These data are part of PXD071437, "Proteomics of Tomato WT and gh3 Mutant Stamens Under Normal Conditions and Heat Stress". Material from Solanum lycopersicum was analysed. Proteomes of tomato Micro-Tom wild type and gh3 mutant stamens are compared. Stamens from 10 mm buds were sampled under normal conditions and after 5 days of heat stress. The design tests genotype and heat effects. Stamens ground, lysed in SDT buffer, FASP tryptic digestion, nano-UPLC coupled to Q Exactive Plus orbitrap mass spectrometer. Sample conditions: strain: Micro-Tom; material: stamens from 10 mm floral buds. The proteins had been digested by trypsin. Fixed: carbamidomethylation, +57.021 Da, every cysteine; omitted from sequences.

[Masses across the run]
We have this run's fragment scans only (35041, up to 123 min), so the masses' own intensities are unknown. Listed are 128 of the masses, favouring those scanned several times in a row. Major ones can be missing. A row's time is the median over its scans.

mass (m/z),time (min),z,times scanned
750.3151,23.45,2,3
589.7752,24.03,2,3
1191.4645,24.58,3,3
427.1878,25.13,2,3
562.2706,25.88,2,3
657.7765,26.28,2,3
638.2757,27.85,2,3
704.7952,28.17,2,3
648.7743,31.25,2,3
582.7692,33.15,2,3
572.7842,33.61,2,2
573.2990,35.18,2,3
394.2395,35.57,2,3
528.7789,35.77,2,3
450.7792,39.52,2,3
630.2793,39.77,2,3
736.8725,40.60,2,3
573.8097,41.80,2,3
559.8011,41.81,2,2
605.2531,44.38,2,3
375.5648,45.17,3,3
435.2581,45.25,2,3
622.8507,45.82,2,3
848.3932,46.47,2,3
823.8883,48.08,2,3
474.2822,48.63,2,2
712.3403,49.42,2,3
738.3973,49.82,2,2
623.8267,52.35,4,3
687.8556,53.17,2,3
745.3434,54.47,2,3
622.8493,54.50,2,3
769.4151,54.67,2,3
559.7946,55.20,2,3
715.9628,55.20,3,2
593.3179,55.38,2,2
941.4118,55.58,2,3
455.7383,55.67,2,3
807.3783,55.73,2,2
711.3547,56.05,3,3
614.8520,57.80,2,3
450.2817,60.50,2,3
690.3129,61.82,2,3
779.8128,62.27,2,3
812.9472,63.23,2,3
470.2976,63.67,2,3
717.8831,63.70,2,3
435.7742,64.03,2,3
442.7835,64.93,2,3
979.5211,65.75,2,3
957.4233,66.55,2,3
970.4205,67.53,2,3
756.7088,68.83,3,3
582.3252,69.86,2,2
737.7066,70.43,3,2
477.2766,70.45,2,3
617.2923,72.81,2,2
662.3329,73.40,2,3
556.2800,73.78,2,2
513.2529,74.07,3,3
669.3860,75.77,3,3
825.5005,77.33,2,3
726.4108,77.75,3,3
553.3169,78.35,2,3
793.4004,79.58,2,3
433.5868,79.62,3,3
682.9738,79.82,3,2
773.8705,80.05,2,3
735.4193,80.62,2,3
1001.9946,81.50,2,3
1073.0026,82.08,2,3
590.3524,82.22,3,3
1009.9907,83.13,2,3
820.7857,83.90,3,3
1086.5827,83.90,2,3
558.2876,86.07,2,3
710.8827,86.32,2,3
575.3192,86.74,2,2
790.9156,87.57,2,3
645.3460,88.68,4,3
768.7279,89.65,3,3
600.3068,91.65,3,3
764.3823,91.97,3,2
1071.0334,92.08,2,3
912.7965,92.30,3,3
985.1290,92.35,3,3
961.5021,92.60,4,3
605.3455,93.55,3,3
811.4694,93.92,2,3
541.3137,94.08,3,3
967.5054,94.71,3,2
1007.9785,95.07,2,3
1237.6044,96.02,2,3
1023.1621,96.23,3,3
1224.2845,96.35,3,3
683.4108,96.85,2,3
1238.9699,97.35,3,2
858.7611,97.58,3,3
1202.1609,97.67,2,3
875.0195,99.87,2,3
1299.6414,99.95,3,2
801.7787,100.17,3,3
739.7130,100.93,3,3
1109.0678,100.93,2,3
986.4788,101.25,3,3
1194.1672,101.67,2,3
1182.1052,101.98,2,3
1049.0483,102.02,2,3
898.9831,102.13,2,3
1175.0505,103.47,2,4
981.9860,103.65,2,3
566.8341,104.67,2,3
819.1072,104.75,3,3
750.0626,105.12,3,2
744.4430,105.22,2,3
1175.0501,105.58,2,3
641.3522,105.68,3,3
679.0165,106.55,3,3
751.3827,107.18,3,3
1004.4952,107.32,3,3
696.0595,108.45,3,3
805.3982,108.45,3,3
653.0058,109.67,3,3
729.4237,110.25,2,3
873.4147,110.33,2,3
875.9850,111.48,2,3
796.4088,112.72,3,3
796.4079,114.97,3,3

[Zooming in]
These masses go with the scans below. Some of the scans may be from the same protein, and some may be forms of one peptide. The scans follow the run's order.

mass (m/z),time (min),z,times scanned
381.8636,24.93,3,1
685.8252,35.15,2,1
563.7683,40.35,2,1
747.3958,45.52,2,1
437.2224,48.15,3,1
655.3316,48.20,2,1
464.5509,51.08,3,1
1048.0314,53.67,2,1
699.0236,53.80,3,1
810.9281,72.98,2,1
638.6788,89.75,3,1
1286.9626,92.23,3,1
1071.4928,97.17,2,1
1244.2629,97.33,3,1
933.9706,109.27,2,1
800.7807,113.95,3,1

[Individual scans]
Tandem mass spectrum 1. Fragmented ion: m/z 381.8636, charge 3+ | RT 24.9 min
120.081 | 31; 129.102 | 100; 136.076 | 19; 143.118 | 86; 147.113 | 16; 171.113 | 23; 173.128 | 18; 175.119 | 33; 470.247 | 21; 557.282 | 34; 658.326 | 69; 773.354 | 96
Interpreted peaks: 773.354 = y7 | 143.118 = internal GI-CO | 658.326 = y6 | 557.282 = y5 | 175.119 = y1 | 171.113 = internal GI | 470.247 = y4 | 173.128 = a2
Best hit: VTGIDTSASHR
P(correct): 0.98

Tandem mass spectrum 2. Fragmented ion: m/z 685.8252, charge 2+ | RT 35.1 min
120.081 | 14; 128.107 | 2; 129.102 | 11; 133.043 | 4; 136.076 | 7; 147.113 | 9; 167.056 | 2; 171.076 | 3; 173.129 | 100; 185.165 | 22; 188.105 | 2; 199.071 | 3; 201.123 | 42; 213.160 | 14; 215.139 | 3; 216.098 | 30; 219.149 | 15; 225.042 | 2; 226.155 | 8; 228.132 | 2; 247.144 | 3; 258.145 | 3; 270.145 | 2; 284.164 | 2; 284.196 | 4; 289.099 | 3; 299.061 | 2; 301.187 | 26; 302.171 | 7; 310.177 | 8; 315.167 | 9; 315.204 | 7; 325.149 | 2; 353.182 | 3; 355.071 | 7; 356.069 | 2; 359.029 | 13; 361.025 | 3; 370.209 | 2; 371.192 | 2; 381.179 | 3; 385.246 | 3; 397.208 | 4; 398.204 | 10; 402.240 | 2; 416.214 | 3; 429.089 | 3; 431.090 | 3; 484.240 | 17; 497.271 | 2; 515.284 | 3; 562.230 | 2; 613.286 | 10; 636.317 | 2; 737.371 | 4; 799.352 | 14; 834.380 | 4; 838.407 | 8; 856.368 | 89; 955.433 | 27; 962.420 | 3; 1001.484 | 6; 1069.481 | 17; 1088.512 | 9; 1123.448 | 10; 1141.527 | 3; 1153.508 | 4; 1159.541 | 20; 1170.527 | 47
Interpreted peaks: 173.129 = a2 | 856.368 = y8 | 1170.527 = y11 | 201.123 = b2 | 216.098 = internal TN | 955.433 = y9 | 1069.481 = y10 | 484.240 = y4 | 799.352 = y7 | 129.102 = y1-H2O | 398.204 = b4-H2O | 613.286 = y5 | 147.113 = y1 | 315.167 = internal VTN | 310.177 = y2 | 136.076 = imm Y | 302.171 = b3 | 397.208 = y3 | 1153.508 = y11-NH3 | 416.214 = b4 | 515.284 = b5 | 284.164 = b3-H2O | 497.271 = b5-H2O | 188.105 = internal TN-CO
Best hit: TVTNVGDAESSYK
P(correct): 0.99
Likely interfering peptide: IVASYTTTTGETK/2 at m/z 686.35, with 213.160 = b2 | 284.196 = b3 | 636.317 = y6 | 737.371 = y7 | 1001.484 = y9 | 1088.512 = y10 | 1159.541 = y11

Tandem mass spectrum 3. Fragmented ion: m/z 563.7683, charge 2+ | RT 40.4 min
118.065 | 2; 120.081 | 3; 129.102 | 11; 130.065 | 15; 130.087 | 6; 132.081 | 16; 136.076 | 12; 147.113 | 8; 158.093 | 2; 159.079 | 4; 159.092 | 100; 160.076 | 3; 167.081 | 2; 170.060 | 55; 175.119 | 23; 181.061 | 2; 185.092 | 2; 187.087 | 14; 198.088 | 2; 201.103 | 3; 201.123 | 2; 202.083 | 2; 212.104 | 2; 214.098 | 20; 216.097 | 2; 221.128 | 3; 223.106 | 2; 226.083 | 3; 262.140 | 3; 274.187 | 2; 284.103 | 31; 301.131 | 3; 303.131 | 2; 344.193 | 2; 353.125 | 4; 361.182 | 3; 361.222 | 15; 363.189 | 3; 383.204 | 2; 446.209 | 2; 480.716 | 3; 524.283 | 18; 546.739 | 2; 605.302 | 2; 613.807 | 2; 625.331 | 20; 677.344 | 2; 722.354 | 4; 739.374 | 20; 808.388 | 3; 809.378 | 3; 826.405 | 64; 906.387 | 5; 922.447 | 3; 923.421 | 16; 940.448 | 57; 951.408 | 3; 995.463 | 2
Interpreted peaks: 159.092 = imm W | 826.405 = y7 | 940.448 = y8 | 284.103 = b2-NH3 | 175.119 = y1 | 739.374 = y6 | 625.331 = y5 | 524.283 = y4 | 923.421 = y8-NH3 | 361.222 = y3 | 136.076 = imm Y | 722.354 = y6-NH3 | 301.131 = b2 | 809.378 = y7-NH3 | 808.388 = y7-H2O | 361.182 = y6-H2O²⁺ | 344.193 = y3-NH3 | 202.083 = internal NS | 198.088 = internal NT-H2O | 158.093 = y1-NH3 | 216.097 = internal NT | 274.187 = y2 | 303.131 = internal SNT
Best hit: WNSNTYSVR
P(correct): 0.99

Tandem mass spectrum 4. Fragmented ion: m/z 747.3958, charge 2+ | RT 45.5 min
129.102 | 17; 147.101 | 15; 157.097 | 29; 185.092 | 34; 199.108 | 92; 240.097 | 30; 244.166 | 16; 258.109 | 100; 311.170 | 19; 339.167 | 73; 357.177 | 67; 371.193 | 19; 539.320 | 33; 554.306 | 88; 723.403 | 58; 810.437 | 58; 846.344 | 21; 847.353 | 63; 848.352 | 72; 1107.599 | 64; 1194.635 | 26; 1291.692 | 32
Interpreted peaks: 554.306 = y11²⁺ | 1107.599 = y11 | 810.437 = y8 | 723.403 = y7 | 185.092 = b2-H2O | 539.320 = y5 | 1291.692 = y13 | 1194.635 = y12 | 129.102 = y1-H2O | 244.166 = y2
Best hit: TTPSPSLSPSPPTPK
P(correct): 0.99

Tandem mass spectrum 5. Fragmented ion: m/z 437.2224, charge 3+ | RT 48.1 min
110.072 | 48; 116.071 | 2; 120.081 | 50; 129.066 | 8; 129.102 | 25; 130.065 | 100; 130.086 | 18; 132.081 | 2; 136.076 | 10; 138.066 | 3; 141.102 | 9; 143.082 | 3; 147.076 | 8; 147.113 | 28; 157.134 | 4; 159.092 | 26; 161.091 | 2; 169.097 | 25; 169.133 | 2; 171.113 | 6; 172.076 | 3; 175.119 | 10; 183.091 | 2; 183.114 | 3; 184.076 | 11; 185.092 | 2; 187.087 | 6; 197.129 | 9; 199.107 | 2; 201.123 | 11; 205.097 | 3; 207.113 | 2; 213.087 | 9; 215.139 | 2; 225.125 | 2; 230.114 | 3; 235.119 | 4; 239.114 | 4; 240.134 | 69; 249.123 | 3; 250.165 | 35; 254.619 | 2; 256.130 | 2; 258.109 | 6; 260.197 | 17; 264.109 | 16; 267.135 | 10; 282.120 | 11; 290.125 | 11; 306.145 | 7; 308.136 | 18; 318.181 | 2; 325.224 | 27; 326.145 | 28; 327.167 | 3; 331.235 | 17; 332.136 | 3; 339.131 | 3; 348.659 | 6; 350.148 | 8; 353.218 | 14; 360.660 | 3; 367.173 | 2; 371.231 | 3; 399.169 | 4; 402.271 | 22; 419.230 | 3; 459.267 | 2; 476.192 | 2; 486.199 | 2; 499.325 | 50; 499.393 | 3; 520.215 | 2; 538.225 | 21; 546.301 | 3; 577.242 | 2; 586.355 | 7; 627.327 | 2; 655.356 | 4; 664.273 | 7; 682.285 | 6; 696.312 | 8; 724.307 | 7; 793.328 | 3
Interpreted peaks: 240.134 = internal PAA | 499.325 = y5 | 110.072 = imm H | 250.165 = y5²⁺ | 326.145 = b3 | 147.113 = y1 | 159.092 = imm W | 129.102 = y1-H2O | 402.271 = y4 | 538.225 = b5 | 308.136 = b3-H2O | 130.086 = y1-NH3 | 331.235 = y3 | 260.197 = y2 | 353.218 = internal PAAI | 696.312 = a6 | 350.148 = internal HPD | 586.355 = y6 | 724.307 = b6 | 399.169 = internal PDW | 793.328 = b7-H2O | 327.167 = internal SPAA | 520.215 = b5-H2O | 486.199 = internal PDWS | 256.130 = internal SPA | 161.091 = a2
Best hit: STHPDWSPAAIK
P(correct): 0.99

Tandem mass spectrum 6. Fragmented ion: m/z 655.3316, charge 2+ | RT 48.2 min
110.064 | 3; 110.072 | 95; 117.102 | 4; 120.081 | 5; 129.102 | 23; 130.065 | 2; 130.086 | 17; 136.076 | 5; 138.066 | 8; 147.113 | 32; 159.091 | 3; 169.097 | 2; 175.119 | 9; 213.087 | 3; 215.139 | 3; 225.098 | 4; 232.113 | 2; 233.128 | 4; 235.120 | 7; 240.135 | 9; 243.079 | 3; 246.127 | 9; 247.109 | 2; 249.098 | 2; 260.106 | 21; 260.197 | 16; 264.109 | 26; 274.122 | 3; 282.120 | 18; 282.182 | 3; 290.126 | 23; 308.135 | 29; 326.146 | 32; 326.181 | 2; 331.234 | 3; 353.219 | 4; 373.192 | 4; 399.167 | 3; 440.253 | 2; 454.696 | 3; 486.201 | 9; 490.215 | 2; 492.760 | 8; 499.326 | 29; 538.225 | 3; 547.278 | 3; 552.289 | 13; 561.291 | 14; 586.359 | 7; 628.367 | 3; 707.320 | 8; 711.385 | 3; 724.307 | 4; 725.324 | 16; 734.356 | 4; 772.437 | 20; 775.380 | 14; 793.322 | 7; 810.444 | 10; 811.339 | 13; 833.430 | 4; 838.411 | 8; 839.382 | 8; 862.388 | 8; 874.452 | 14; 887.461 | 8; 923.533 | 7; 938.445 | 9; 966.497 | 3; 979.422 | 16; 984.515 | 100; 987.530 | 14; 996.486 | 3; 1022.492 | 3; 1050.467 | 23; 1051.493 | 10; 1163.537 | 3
The same neutral mass as scan 5, at another charge and at about the same time. Shared peaks include that scan's b3, b5, b6, y1, y2, y3, y5 and y6.
Interpreted peaks: 984.515 = y9 | 110.072 = imm H | 326.146 = b3 | 147.113 = y1 | 308.135 = b3-H2O | 499.326 = y5 | 1050.467 = b10 | 129.102 = y1-H2O | 772.437 = y7 | 130.086 = y1-NH3 | 260.197 = y2 | 979.422 = b9 | 561.291 = y10²⁺ | 811.339 = b7 | 552.289 = y10-H2O²⁺ | 486.201 = internal PDWS | 240.135 = internal PAA | 887.461 = y8 | 492.760 = y9²⁺ | 793.322 = b7-H2O | 586.359 = y6 | 235.120 = internal HP | 353.219 = internal PAAI | 724.307 = b6 | 454.696 = b8²⁺ | 1163.537 = b11 | 331.234 = y3 | 159.091 = imm W | 966.497 = y9-H2O | 399.167 = internal PDW | 213.087 = internal PD | 538.225 = b5 | 169.097 = internal PA | 490.215 = b9²⁺
Best hit: STHPDWSPAAIK
P(correct): 0.99

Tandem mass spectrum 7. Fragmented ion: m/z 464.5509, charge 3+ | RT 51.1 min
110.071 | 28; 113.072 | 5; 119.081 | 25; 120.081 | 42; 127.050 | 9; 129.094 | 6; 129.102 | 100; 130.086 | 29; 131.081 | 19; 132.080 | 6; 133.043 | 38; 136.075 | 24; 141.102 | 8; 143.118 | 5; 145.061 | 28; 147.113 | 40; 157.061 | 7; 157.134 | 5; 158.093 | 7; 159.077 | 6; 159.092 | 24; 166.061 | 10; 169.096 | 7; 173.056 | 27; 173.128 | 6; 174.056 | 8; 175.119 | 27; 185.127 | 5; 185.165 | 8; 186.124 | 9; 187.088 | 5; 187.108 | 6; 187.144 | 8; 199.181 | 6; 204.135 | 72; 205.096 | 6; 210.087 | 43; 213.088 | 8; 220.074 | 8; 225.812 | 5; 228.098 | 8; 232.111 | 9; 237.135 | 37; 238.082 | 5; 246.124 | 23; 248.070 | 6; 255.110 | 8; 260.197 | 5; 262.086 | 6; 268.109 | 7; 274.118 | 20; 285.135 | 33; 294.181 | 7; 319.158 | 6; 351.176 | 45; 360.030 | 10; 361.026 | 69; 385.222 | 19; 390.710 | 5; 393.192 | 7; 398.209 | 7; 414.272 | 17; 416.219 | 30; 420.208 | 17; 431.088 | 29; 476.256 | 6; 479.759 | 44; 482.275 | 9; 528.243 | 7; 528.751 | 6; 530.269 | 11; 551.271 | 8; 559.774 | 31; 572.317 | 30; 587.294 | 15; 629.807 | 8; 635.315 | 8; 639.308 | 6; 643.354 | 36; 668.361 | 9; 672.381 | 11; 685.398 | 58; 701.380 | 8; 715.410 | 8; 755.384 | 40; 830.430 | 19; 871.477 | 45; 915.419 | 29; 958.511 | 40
Interpreted peaks: none made
Best hit: no reliable match

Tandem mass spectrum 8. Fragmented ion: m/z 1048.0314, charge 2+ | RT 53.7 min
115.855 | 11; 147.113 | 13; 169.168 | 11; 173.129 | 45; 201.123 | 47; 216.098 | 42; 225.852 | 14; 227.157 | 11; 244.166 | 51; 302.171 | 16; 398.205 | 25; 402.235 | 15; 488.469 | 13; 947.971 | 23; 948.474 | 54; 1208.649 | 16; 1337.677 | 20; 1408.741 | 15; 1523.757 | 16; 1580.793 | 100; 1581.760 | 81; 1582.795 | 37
Relative to scan 2, the neutral mass is about 724.41 Da heavier. The peaks in common include scan 2's b2, b3 and y1. Moved by the same mass: scan 2's y4 to 1208.649 (y11 here), y5 to 1337.677 (y12 here), y7 to 1523.757 (y14 here), y8 to 1580.793 (y15 here).
Interpreted peaks: 1580.793 = y15 | 244.166 = y2 | 201.123 = b2 | 173.129 = a2 | 216.098 = internal TN | 398.205 = b4-H2O | 947.971 = y18²⁺ | 1337.677 = y12 | 1523.757 = y14 | 1208.649 = y11 | 302.171 = b3 | 402.235 = y4 | 1408.741 = y13 | 147.113 = y1
Best hit: TVTNVGDAESSYKVEIASPK
P(correct): 0.99

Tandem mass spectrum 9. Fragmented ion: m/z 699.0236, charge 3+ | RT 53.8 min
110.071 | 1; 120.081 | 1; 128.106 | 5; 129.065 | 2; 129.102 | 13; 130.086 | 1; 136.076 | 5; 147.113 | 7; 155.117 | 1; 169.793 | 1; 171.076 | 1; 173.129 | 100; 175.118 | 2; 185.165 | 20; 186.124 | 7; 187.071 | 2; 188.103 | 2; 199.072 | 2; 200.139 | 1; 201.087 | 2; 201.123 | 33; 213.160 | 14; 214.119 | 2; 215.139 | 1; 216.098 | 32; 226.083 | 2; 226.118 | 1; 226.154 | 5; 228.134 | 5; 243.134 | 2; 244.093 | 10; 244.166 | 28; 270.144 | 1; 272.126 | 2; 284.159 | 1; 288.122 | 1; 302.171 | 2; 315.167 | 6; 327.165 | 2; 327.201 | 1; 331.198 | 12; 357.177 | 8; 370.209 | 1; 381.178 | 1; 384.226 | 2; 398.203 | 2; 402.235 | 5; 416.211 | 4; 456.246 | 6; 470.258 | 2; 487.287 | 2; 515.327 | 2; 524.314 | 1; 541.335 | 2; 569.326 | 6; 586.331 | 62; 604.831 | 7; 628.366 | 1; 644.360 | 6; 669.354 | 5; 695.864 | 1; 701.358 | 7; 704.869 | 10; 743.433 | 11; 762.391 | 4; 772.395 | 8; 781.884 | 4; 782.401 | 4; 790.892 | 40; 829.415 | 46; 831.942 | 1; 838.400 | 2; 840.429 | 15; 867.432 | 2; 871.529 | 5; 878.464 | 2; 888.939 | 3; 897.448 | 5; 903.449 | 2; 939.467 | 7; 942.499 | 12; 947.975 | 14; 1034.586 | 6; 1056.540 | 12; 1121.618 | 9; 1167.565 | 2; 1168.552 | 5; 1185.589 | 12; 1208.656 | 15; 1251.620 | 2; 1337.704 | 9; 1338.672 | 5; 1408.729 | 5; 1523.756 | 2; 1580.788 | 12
Same neutral mass as scan 8, in a different charge state and at about the same time. Shared peaks include scan 8's y2, y4, y11, y12, y13, y14, y15 and y18²⁺.
Interpreted peaks: 173.129 = a2 | 790.892 = y15²⁺ | 201.123 = b2 | 216.098 = internal TN | 244.166 = y2 | 840.429 = y16²⁺ | 1208.656 = y11 | 947.975 = y18²⁺ | 129.102 = y1-H2O | 1580.788 = y15 | 331.198 = y3 | 743.433 = y7 | 704.869 = y13²⁺ | 244.093 = internal GDA | 1337.704 = y12 | 1121.618 = y10 | 147.113 = y1 | 186.124 = internal NV-CO | 604.831 = y11²⁺ | 939.467 = y18-NH3²⁺ | 644.360 = y6 | 1034.586 = y9 | 315.167 = internal VTN | 136.076 = imm Y | 669.354 = y12²⁺ | 871.529 = y8 | 1408.729 = y13 | 226.154 = y2-H2O | 897.448 = y17²⁺ | 402.235 = y4 | 762.391 = y14²⁺ | 781.884 = b15-H2O²⁺ | 416.211 = b4 | 888.939 = y17-NH3²⁺ | 302.171 = b3 | 1523.756 = y14 | 398.203 = b4-H2O | 243.134 = internal EI | 201.087 = internal AE | 214.119 = internal NV | 187.071 = internal DA | 838.400 = b16-H2O²⁺ | 384.226 = y4-H2O | 272.126 = internal VGD | 515.327 = y5 | 188.103 = internal TN-CO | 130.086 = y1-NH3 | 695.864 = y13-H2O²⁺ | 288.122 = internal AES | 284.159 = b3-H2O | 215.139 = internal EI-CO
Best hit: TVTNVGDAESSYKVEIASPK
P(correct): 0.99
Likely interfering peptide: VLENLGADPSNIR/2 at m/z 699.37, with 175.118 = y1 | 213.160 = b2 | 456.246 = b4 | 586.331 = y5 | 701.358 = y6 | 772.395 = y7 | 829.415 = y8 | 942.499 = y9 | 1056.540 = y10 | 1185.589 = y11

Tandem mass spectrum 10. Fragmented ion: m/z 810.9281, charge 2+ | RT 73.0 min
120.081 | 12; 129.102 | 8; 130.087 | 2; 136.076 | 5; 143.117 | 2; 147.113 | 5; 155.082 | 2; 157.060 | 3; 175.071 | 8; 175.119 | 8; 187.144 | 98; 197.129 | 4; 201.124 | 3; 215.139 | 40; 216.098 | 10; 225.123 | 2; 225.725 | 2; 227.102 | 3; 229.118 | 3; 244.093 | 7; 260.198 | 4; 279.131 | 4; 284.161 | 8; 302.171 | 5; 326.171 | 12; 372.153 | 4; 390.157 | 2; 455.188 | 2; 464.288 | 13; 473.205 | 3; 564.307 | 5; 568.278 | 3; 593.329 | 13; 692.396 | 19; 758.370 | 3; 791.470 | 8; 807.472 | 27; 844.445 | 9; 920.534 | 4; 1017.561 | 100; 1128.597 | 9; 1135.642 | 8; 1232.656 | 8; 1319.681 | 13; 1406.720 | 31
Interpreted peaks: 1017.561 = y9 | 187.144 = a2 | 215.139 = b2 | 1406.720 = y13 | 692.396 = y6 | 593.329 = y5 | 1319.681 = y12 | 464.288 = y4 | 326.171 = internal PEV | 120.081 = imm F | 216.098 = internal SQ | 1128.597 = y10-NH3 | 175.071 = internal SS | 284.161 = b3-H2O | 129.102 = y1-H2O | 791.470 = y7 | 1232.656 = y11 | 147.113 = y1 | 564.307 = y10-H2O²⁺ | 302.171 = b3 | 197.129 = b2-H2O | 260.198 = y2 | 201.124 = internal IS | 227.102 = internal PE | 157.060 = internal SS-H2O | 229.118 = internal EV | 130.087 = y1-NH3
Best hit: TISSSQPEVVEGFLK
P(correct): 0.99

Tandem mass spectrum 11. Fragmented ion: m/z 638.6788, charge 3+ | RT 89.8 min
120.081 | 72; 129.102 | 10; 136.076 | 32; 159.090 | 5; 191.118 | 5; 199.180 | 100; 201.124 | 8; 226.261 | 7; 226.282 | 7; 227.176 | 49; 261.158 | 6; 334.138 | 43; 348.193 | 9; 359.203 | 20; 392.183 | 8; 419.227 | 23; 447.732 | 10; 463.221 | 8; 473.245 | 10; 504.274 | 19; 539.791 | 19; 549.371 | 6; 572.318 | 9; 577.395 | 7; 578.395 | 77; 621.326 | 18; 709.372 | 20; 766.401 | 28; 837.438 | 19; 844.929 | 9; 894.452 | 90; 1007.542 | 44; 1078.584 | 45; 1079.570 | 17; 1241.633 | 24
Interpreted peaks: 199.180 = a2 | 894.452 = y9 | 120.081 = imm F | 227.176 = b2 | 1078.584 = y11 | 1007.542 = y10 | 334.138 = internal FAD | 136.076 = imm Y | 766.401 = y7 | 1241.633 = y12 | 419.227 = y8²⁺ | 359.203 = y3 | 709.372 = y6 | 539.791 = y11²⁺ | 837.438 = y8 | 504.274 = y10²⁺ | 621.326 = y12²⁺ | 447.732 = y9²⁺ | 473.245 = y4 | 572.318 = y5 | 348.193 = internal IYA | 392.183 = internal DIY | 463.221 = internal ADIY | 261.158 = internal LF
Best hit: LLFADIYAIGAGHVNPSR
P(correct): 0.99

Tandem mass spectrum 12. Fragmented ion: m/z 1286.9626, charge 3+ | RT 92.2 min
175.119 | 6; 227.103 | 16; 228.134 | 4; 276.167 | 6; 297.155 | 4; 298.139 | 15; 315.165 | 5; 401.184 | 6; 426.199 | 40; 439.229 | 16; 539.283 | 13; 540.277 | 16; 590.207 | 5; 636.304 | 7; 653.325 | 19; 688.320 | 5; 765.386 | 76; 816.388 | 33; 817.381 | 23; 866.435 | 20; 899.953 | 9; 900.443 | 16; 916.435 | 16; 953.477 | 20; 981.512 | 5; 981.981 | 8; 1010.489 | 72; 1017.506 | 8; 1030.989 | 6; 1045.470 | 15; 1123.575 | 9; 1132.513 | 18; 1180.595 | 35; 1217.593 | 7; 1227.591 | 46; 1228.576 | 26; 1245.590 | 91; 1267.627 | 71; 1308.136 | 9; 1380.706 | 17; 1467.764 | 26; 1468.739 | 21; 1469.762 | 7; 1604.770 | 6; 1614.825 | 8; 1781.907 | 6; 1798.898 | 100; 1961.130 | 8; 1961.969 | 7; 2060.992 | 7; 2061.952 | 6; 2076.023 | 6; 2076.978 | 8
Interpreted peaks: 1798.898 = y17 | 1245.590 = b10 | 765.386 = y6 | 1010.489 = y9 | 1267.627 = y12 | 1227.591 = b10-H2O | 426.199 = internal PEAQ | 1180.595 = y11 | 1467.764 = y14 | 1228.576 = b10-NH3 | 817.381 = b6 | 953.477 = y8 | 866.435 = y7 | 653.325 = internal PEAQLN | 1132.513 = b9 | 1380.706 = y13 | 227.103 = internal PE | 916.435 = b7 | 439.229 = y3 | 540.277 = y4 | 298.139 = internal PEA | 1045.470 = b8 | 539.283 = internal PEAQL | 899.953 = y17²⁺ | 1123.575 = y10 | 1614.825 = y15 | 1961.969 = y18 | 1217.593 = a10 | 2060.992 = b17 | 175.119 = y1 | 276.167 = y2 | 1030.989 = b17²⁺ | 2076.023 = y19 | 688.320 = b5 | 590.207 = internal NCWE | 315.165 = internal SGLG | 228.134 = internal LN
Best hit: KVNCWEVESIPEAQLNYPSFSISGLGSTPQTYTR
P(correct): 0.99

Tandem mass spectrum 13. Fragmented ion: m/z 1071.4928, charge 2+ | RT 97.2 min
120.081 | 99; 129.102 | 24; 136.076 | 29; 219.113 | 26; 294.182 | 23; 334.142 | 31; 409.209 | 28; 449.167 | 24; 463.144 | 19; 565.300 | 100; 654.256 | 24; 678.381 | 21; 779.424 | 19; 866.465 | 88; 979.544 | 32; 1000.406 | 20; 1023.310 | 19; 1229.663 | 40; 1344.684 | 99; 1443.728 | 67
Interpreted peaks: 565.300 = y5 | 1344.684 = y12 | 120.081 = imm F | 866.465 = y8 | 1443.728 = y13 | 1229.663 = y11 | 979.544 = y9 | 334.142 = b3 | 136.076 = imm Y | 409.209 = y3 | 219.113 = b2 | 129.102 = y1-H2O | 449.167 = b4 | 294.182 = y2 | 678.381 = y6 | 1000.406 = b9 | 779.424 = y7
Best hit: FADDSYVDSYISTIGVDFK
P(correct): 0.90

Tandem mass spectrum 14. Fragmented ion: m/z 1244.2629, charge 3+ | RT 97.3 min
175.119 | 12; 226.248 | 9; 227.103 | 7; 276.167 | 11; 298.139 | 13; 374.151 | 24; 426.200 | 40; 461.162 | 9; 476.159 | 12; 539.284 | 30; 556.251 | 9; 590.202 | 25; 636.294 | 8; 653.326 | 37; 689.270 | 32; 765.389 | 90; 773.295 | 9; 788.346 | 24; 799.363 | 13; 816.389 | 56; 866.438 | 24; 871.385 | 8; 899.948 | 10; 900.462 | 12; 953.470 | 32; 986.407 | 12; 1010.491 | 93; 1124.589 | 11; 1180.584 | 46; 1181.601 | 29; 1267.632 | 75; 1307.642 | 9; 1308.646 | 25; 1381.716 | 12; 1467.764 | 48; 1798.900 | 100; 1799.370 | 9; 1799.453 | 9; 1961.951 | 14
Against scan 12, this peptide measures about 128.10 Da lighter. The peaks in common include scan 12's y7, y8, y9, y11, y12, y17, y17²⁺ and y18. Shifted by that mass: that scan's b6 to 689.270 (b5 here), b7 to 788.346 (b6 here).
Interpreted peaks: 1798.900 = y17 | 1010.491 = y9 | 765.389 = y6 | 1267.632 = y12 | 1180.584 = y11 | 426.200 = internal PEAQ | 653.326 = internal PEAQLN | 953.470 = y8 | 689.270 = b5 | 539.284 = internal PEAQL | 590.202 = internal NCWE | 374.151 = b3 | 866.438 = y7 | 788.346 = b6 | 1961.951 = y18 | 298.139 = internal PEA | 476.159 = internal CWE | 175.119 = y1 | 986.407 = b8-H2O | 276.167 = y2 | 899.948 = y17²⁺ | 1307.642 = y24²⁺ | 461.162 = internal NCW | 227.103 = internal PE
Best hit: VNCWEVESIPEAQLNYPSFSISGLGSTPQTYTR
P(correct): 0.90

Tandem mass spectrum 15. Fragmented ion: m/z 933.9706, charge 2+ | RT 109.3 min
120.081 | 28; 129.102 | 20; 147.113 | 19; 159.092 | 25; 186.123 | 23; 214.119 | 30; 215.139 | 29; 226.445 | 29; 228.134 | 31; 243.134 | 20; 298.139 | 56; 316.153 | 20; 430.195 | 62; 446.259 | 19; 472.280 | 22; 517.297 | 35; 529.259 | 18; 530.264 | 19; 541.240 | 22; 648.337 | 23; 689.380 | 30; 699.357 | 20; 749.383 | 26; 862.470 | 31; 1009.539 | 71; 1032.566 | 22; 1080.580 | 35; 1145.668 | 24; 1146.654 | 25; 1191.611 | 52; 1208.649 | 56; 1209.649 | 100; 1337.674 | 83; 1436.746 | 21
Interpreted peaks: 1209.649 = y11+i | 1337.674 = y12 | 1009.539 = y9 | 430.195 = b4 | 298.139 = b3-H2O | 1208.649 = y11 | 1191.611 = y11-NH3 | 1080.580 = y10 | 517.297 = y5 | 862.470 = y8 | 228.134 = internal IN | 214.119 = internal NV | 215.139 = internal LT | 120.081 = imm F | 749.383 = y7 | 648.337 = y6 | 186.123 = internal NV-CO | 1436.746 = y13 | 129.102 = y1-H2O | 316.153 = b3 | 243.134 = internal EI | 446.259 = y4 | 147.113 = y1 | 530.264 = b5+i | 529.259 = b5
Best hit: DSINVEQAFLTMAGEIK selected as M+1
P(correct): 0.99

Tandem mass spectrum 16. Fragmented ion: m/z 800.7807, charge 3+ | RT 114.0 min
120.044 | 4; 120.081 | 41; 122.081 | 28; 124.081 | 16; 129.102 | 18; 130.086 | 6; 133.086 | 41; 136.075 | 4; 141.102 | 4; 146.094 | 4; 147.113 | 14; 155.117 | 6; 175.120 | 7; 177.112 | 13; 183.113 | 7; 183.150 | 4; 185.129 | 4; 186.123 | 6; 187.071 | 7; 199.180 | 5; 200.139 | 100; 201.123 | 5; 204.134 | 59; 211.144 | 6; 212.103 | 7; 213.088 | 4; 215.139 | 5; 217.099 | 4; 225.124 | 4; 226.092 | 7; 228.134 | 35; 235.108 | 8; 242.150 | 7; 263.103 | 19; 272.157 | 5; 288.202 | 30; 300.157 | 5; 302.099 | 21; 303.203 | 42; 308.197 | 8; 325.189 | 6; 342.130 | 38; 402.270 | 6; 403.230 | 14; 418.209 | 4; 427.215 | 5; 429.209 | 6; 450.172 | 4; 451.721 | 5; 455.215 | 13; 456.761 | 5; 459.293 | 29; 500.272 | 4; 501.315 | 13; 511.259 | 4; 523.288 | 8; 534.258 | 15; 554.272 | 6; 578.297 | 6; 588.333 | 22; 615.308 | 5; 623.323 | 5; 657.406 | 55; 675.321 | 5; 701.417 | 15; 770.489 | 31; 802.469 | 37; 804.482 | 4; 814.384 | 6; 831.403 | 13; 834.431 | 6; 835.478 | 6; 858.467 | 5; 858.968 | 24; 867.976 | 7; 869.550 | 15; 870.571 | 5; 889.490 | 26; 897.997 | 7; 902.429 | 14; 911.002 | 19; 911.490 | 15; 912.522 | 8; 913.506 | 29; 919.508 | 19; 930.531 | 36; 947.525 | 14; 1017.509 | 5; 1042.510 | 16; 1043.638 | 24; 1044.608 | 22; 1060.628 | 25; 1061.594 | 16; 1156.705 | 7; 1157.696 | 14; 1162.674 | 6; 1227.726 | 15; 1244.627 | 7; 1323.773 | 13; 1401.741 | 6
Interpreted peaks: none made
Best hit: none found
Several fragments fit a peptide of similar m/z: NIWANDLAASLALLQTLEGVVGK/3 at m/z 799.44, with 147.113 = y1 | 204.134 = y2 | 228.134 = b2 | 303.203 = y3 | 402.270 = y4 | 459.293 = y5 | 588.333 = y6 | 701.417 = y7 | 802.469 = y8 | 930.531 = y9 | 1227.726 = y12

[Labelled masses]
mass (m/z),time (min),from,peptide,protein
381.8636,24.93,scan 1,VTGIDTSASHR,Peptidase S9A N-terminal domain-containing protein (A0A3Q7EYH4)
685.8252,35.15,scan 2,TVTNVGDAESSYK,Uncharacterized protein (A0A3Q7HTM2)
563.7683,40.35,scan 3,WNSNTYSVR,Uncharacterized protein (A0A3Q7HTM2)
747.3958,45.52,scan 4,TTPSPSLSPSPPTPK,Peptidase S9A N-terminal domain-containing protein (A0A3Q7EYH4)
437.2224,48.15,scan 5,STHPDWSPAAIK,Uncharacterized protein (A0A3Q7HTM2)
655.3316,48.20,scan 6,STHPDWSPAAIK,Uncharacterized protein (A0A3Q7HTM2)
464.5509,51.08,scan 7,no label,-
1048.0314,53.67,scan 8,TVTNVGDAESSYKVEIASPK,Uncharacterized protein (A0A3Q7HTM2)
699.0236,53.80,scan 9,TVTNVGDAESSYKVEIASPK,Uncharacterized protein (A0A3Q7HTM2)
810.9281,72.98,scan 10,TISSSQPEVVEGFLK,Uncharacterized protein (A0A3Q7HTM2)
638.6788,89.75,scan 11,LLFADIYAIGAGHVNPSR,Uncharacterized protein (A0A3Q7HTM2)
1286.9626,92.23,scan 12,KVNCWEVESIPEAQLNYPSFSISGLGSTPQTYTR,Uncharacterized protein (A0A3Q7HTM2)
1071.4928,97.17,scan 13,FADDSYVDSYISTIGVDFK,LeRab1B
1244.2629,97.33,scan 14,VNCWEVESIPEAQLNYPSFSISGLGSTPQTYTR,Uncharacterized protein (A0A3Q7HTM2)
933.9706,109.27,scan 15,DSINVEQAFLTMAGEIK selected as M+1,LeRab1B
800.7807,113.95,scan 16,no label,-

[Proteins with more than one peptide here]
- Scans 1 and 4: 2 peptides of Peptidase S9A N-terminal domain-containing protein (A0A3Q7EYH4). These scans cover residues 42-56 and 331-341 of its 379 residues.
- Scans 2, 3, 5, 6, 8, 9, 10, 11, 12 and 14: 8 peptides of Uncharacterized protein (A0A3Q7HTM2). These scans cover residues 2739-2750, 2772-2789, 2825-2878 and 2907-2930 of its 4598 residues.
- Scans 13 and 15: 2 peptides of Small GTP-binding protein (LeRab1B, Q41339). These scans cover residues 28-46 and 154-170 of its 202 residues.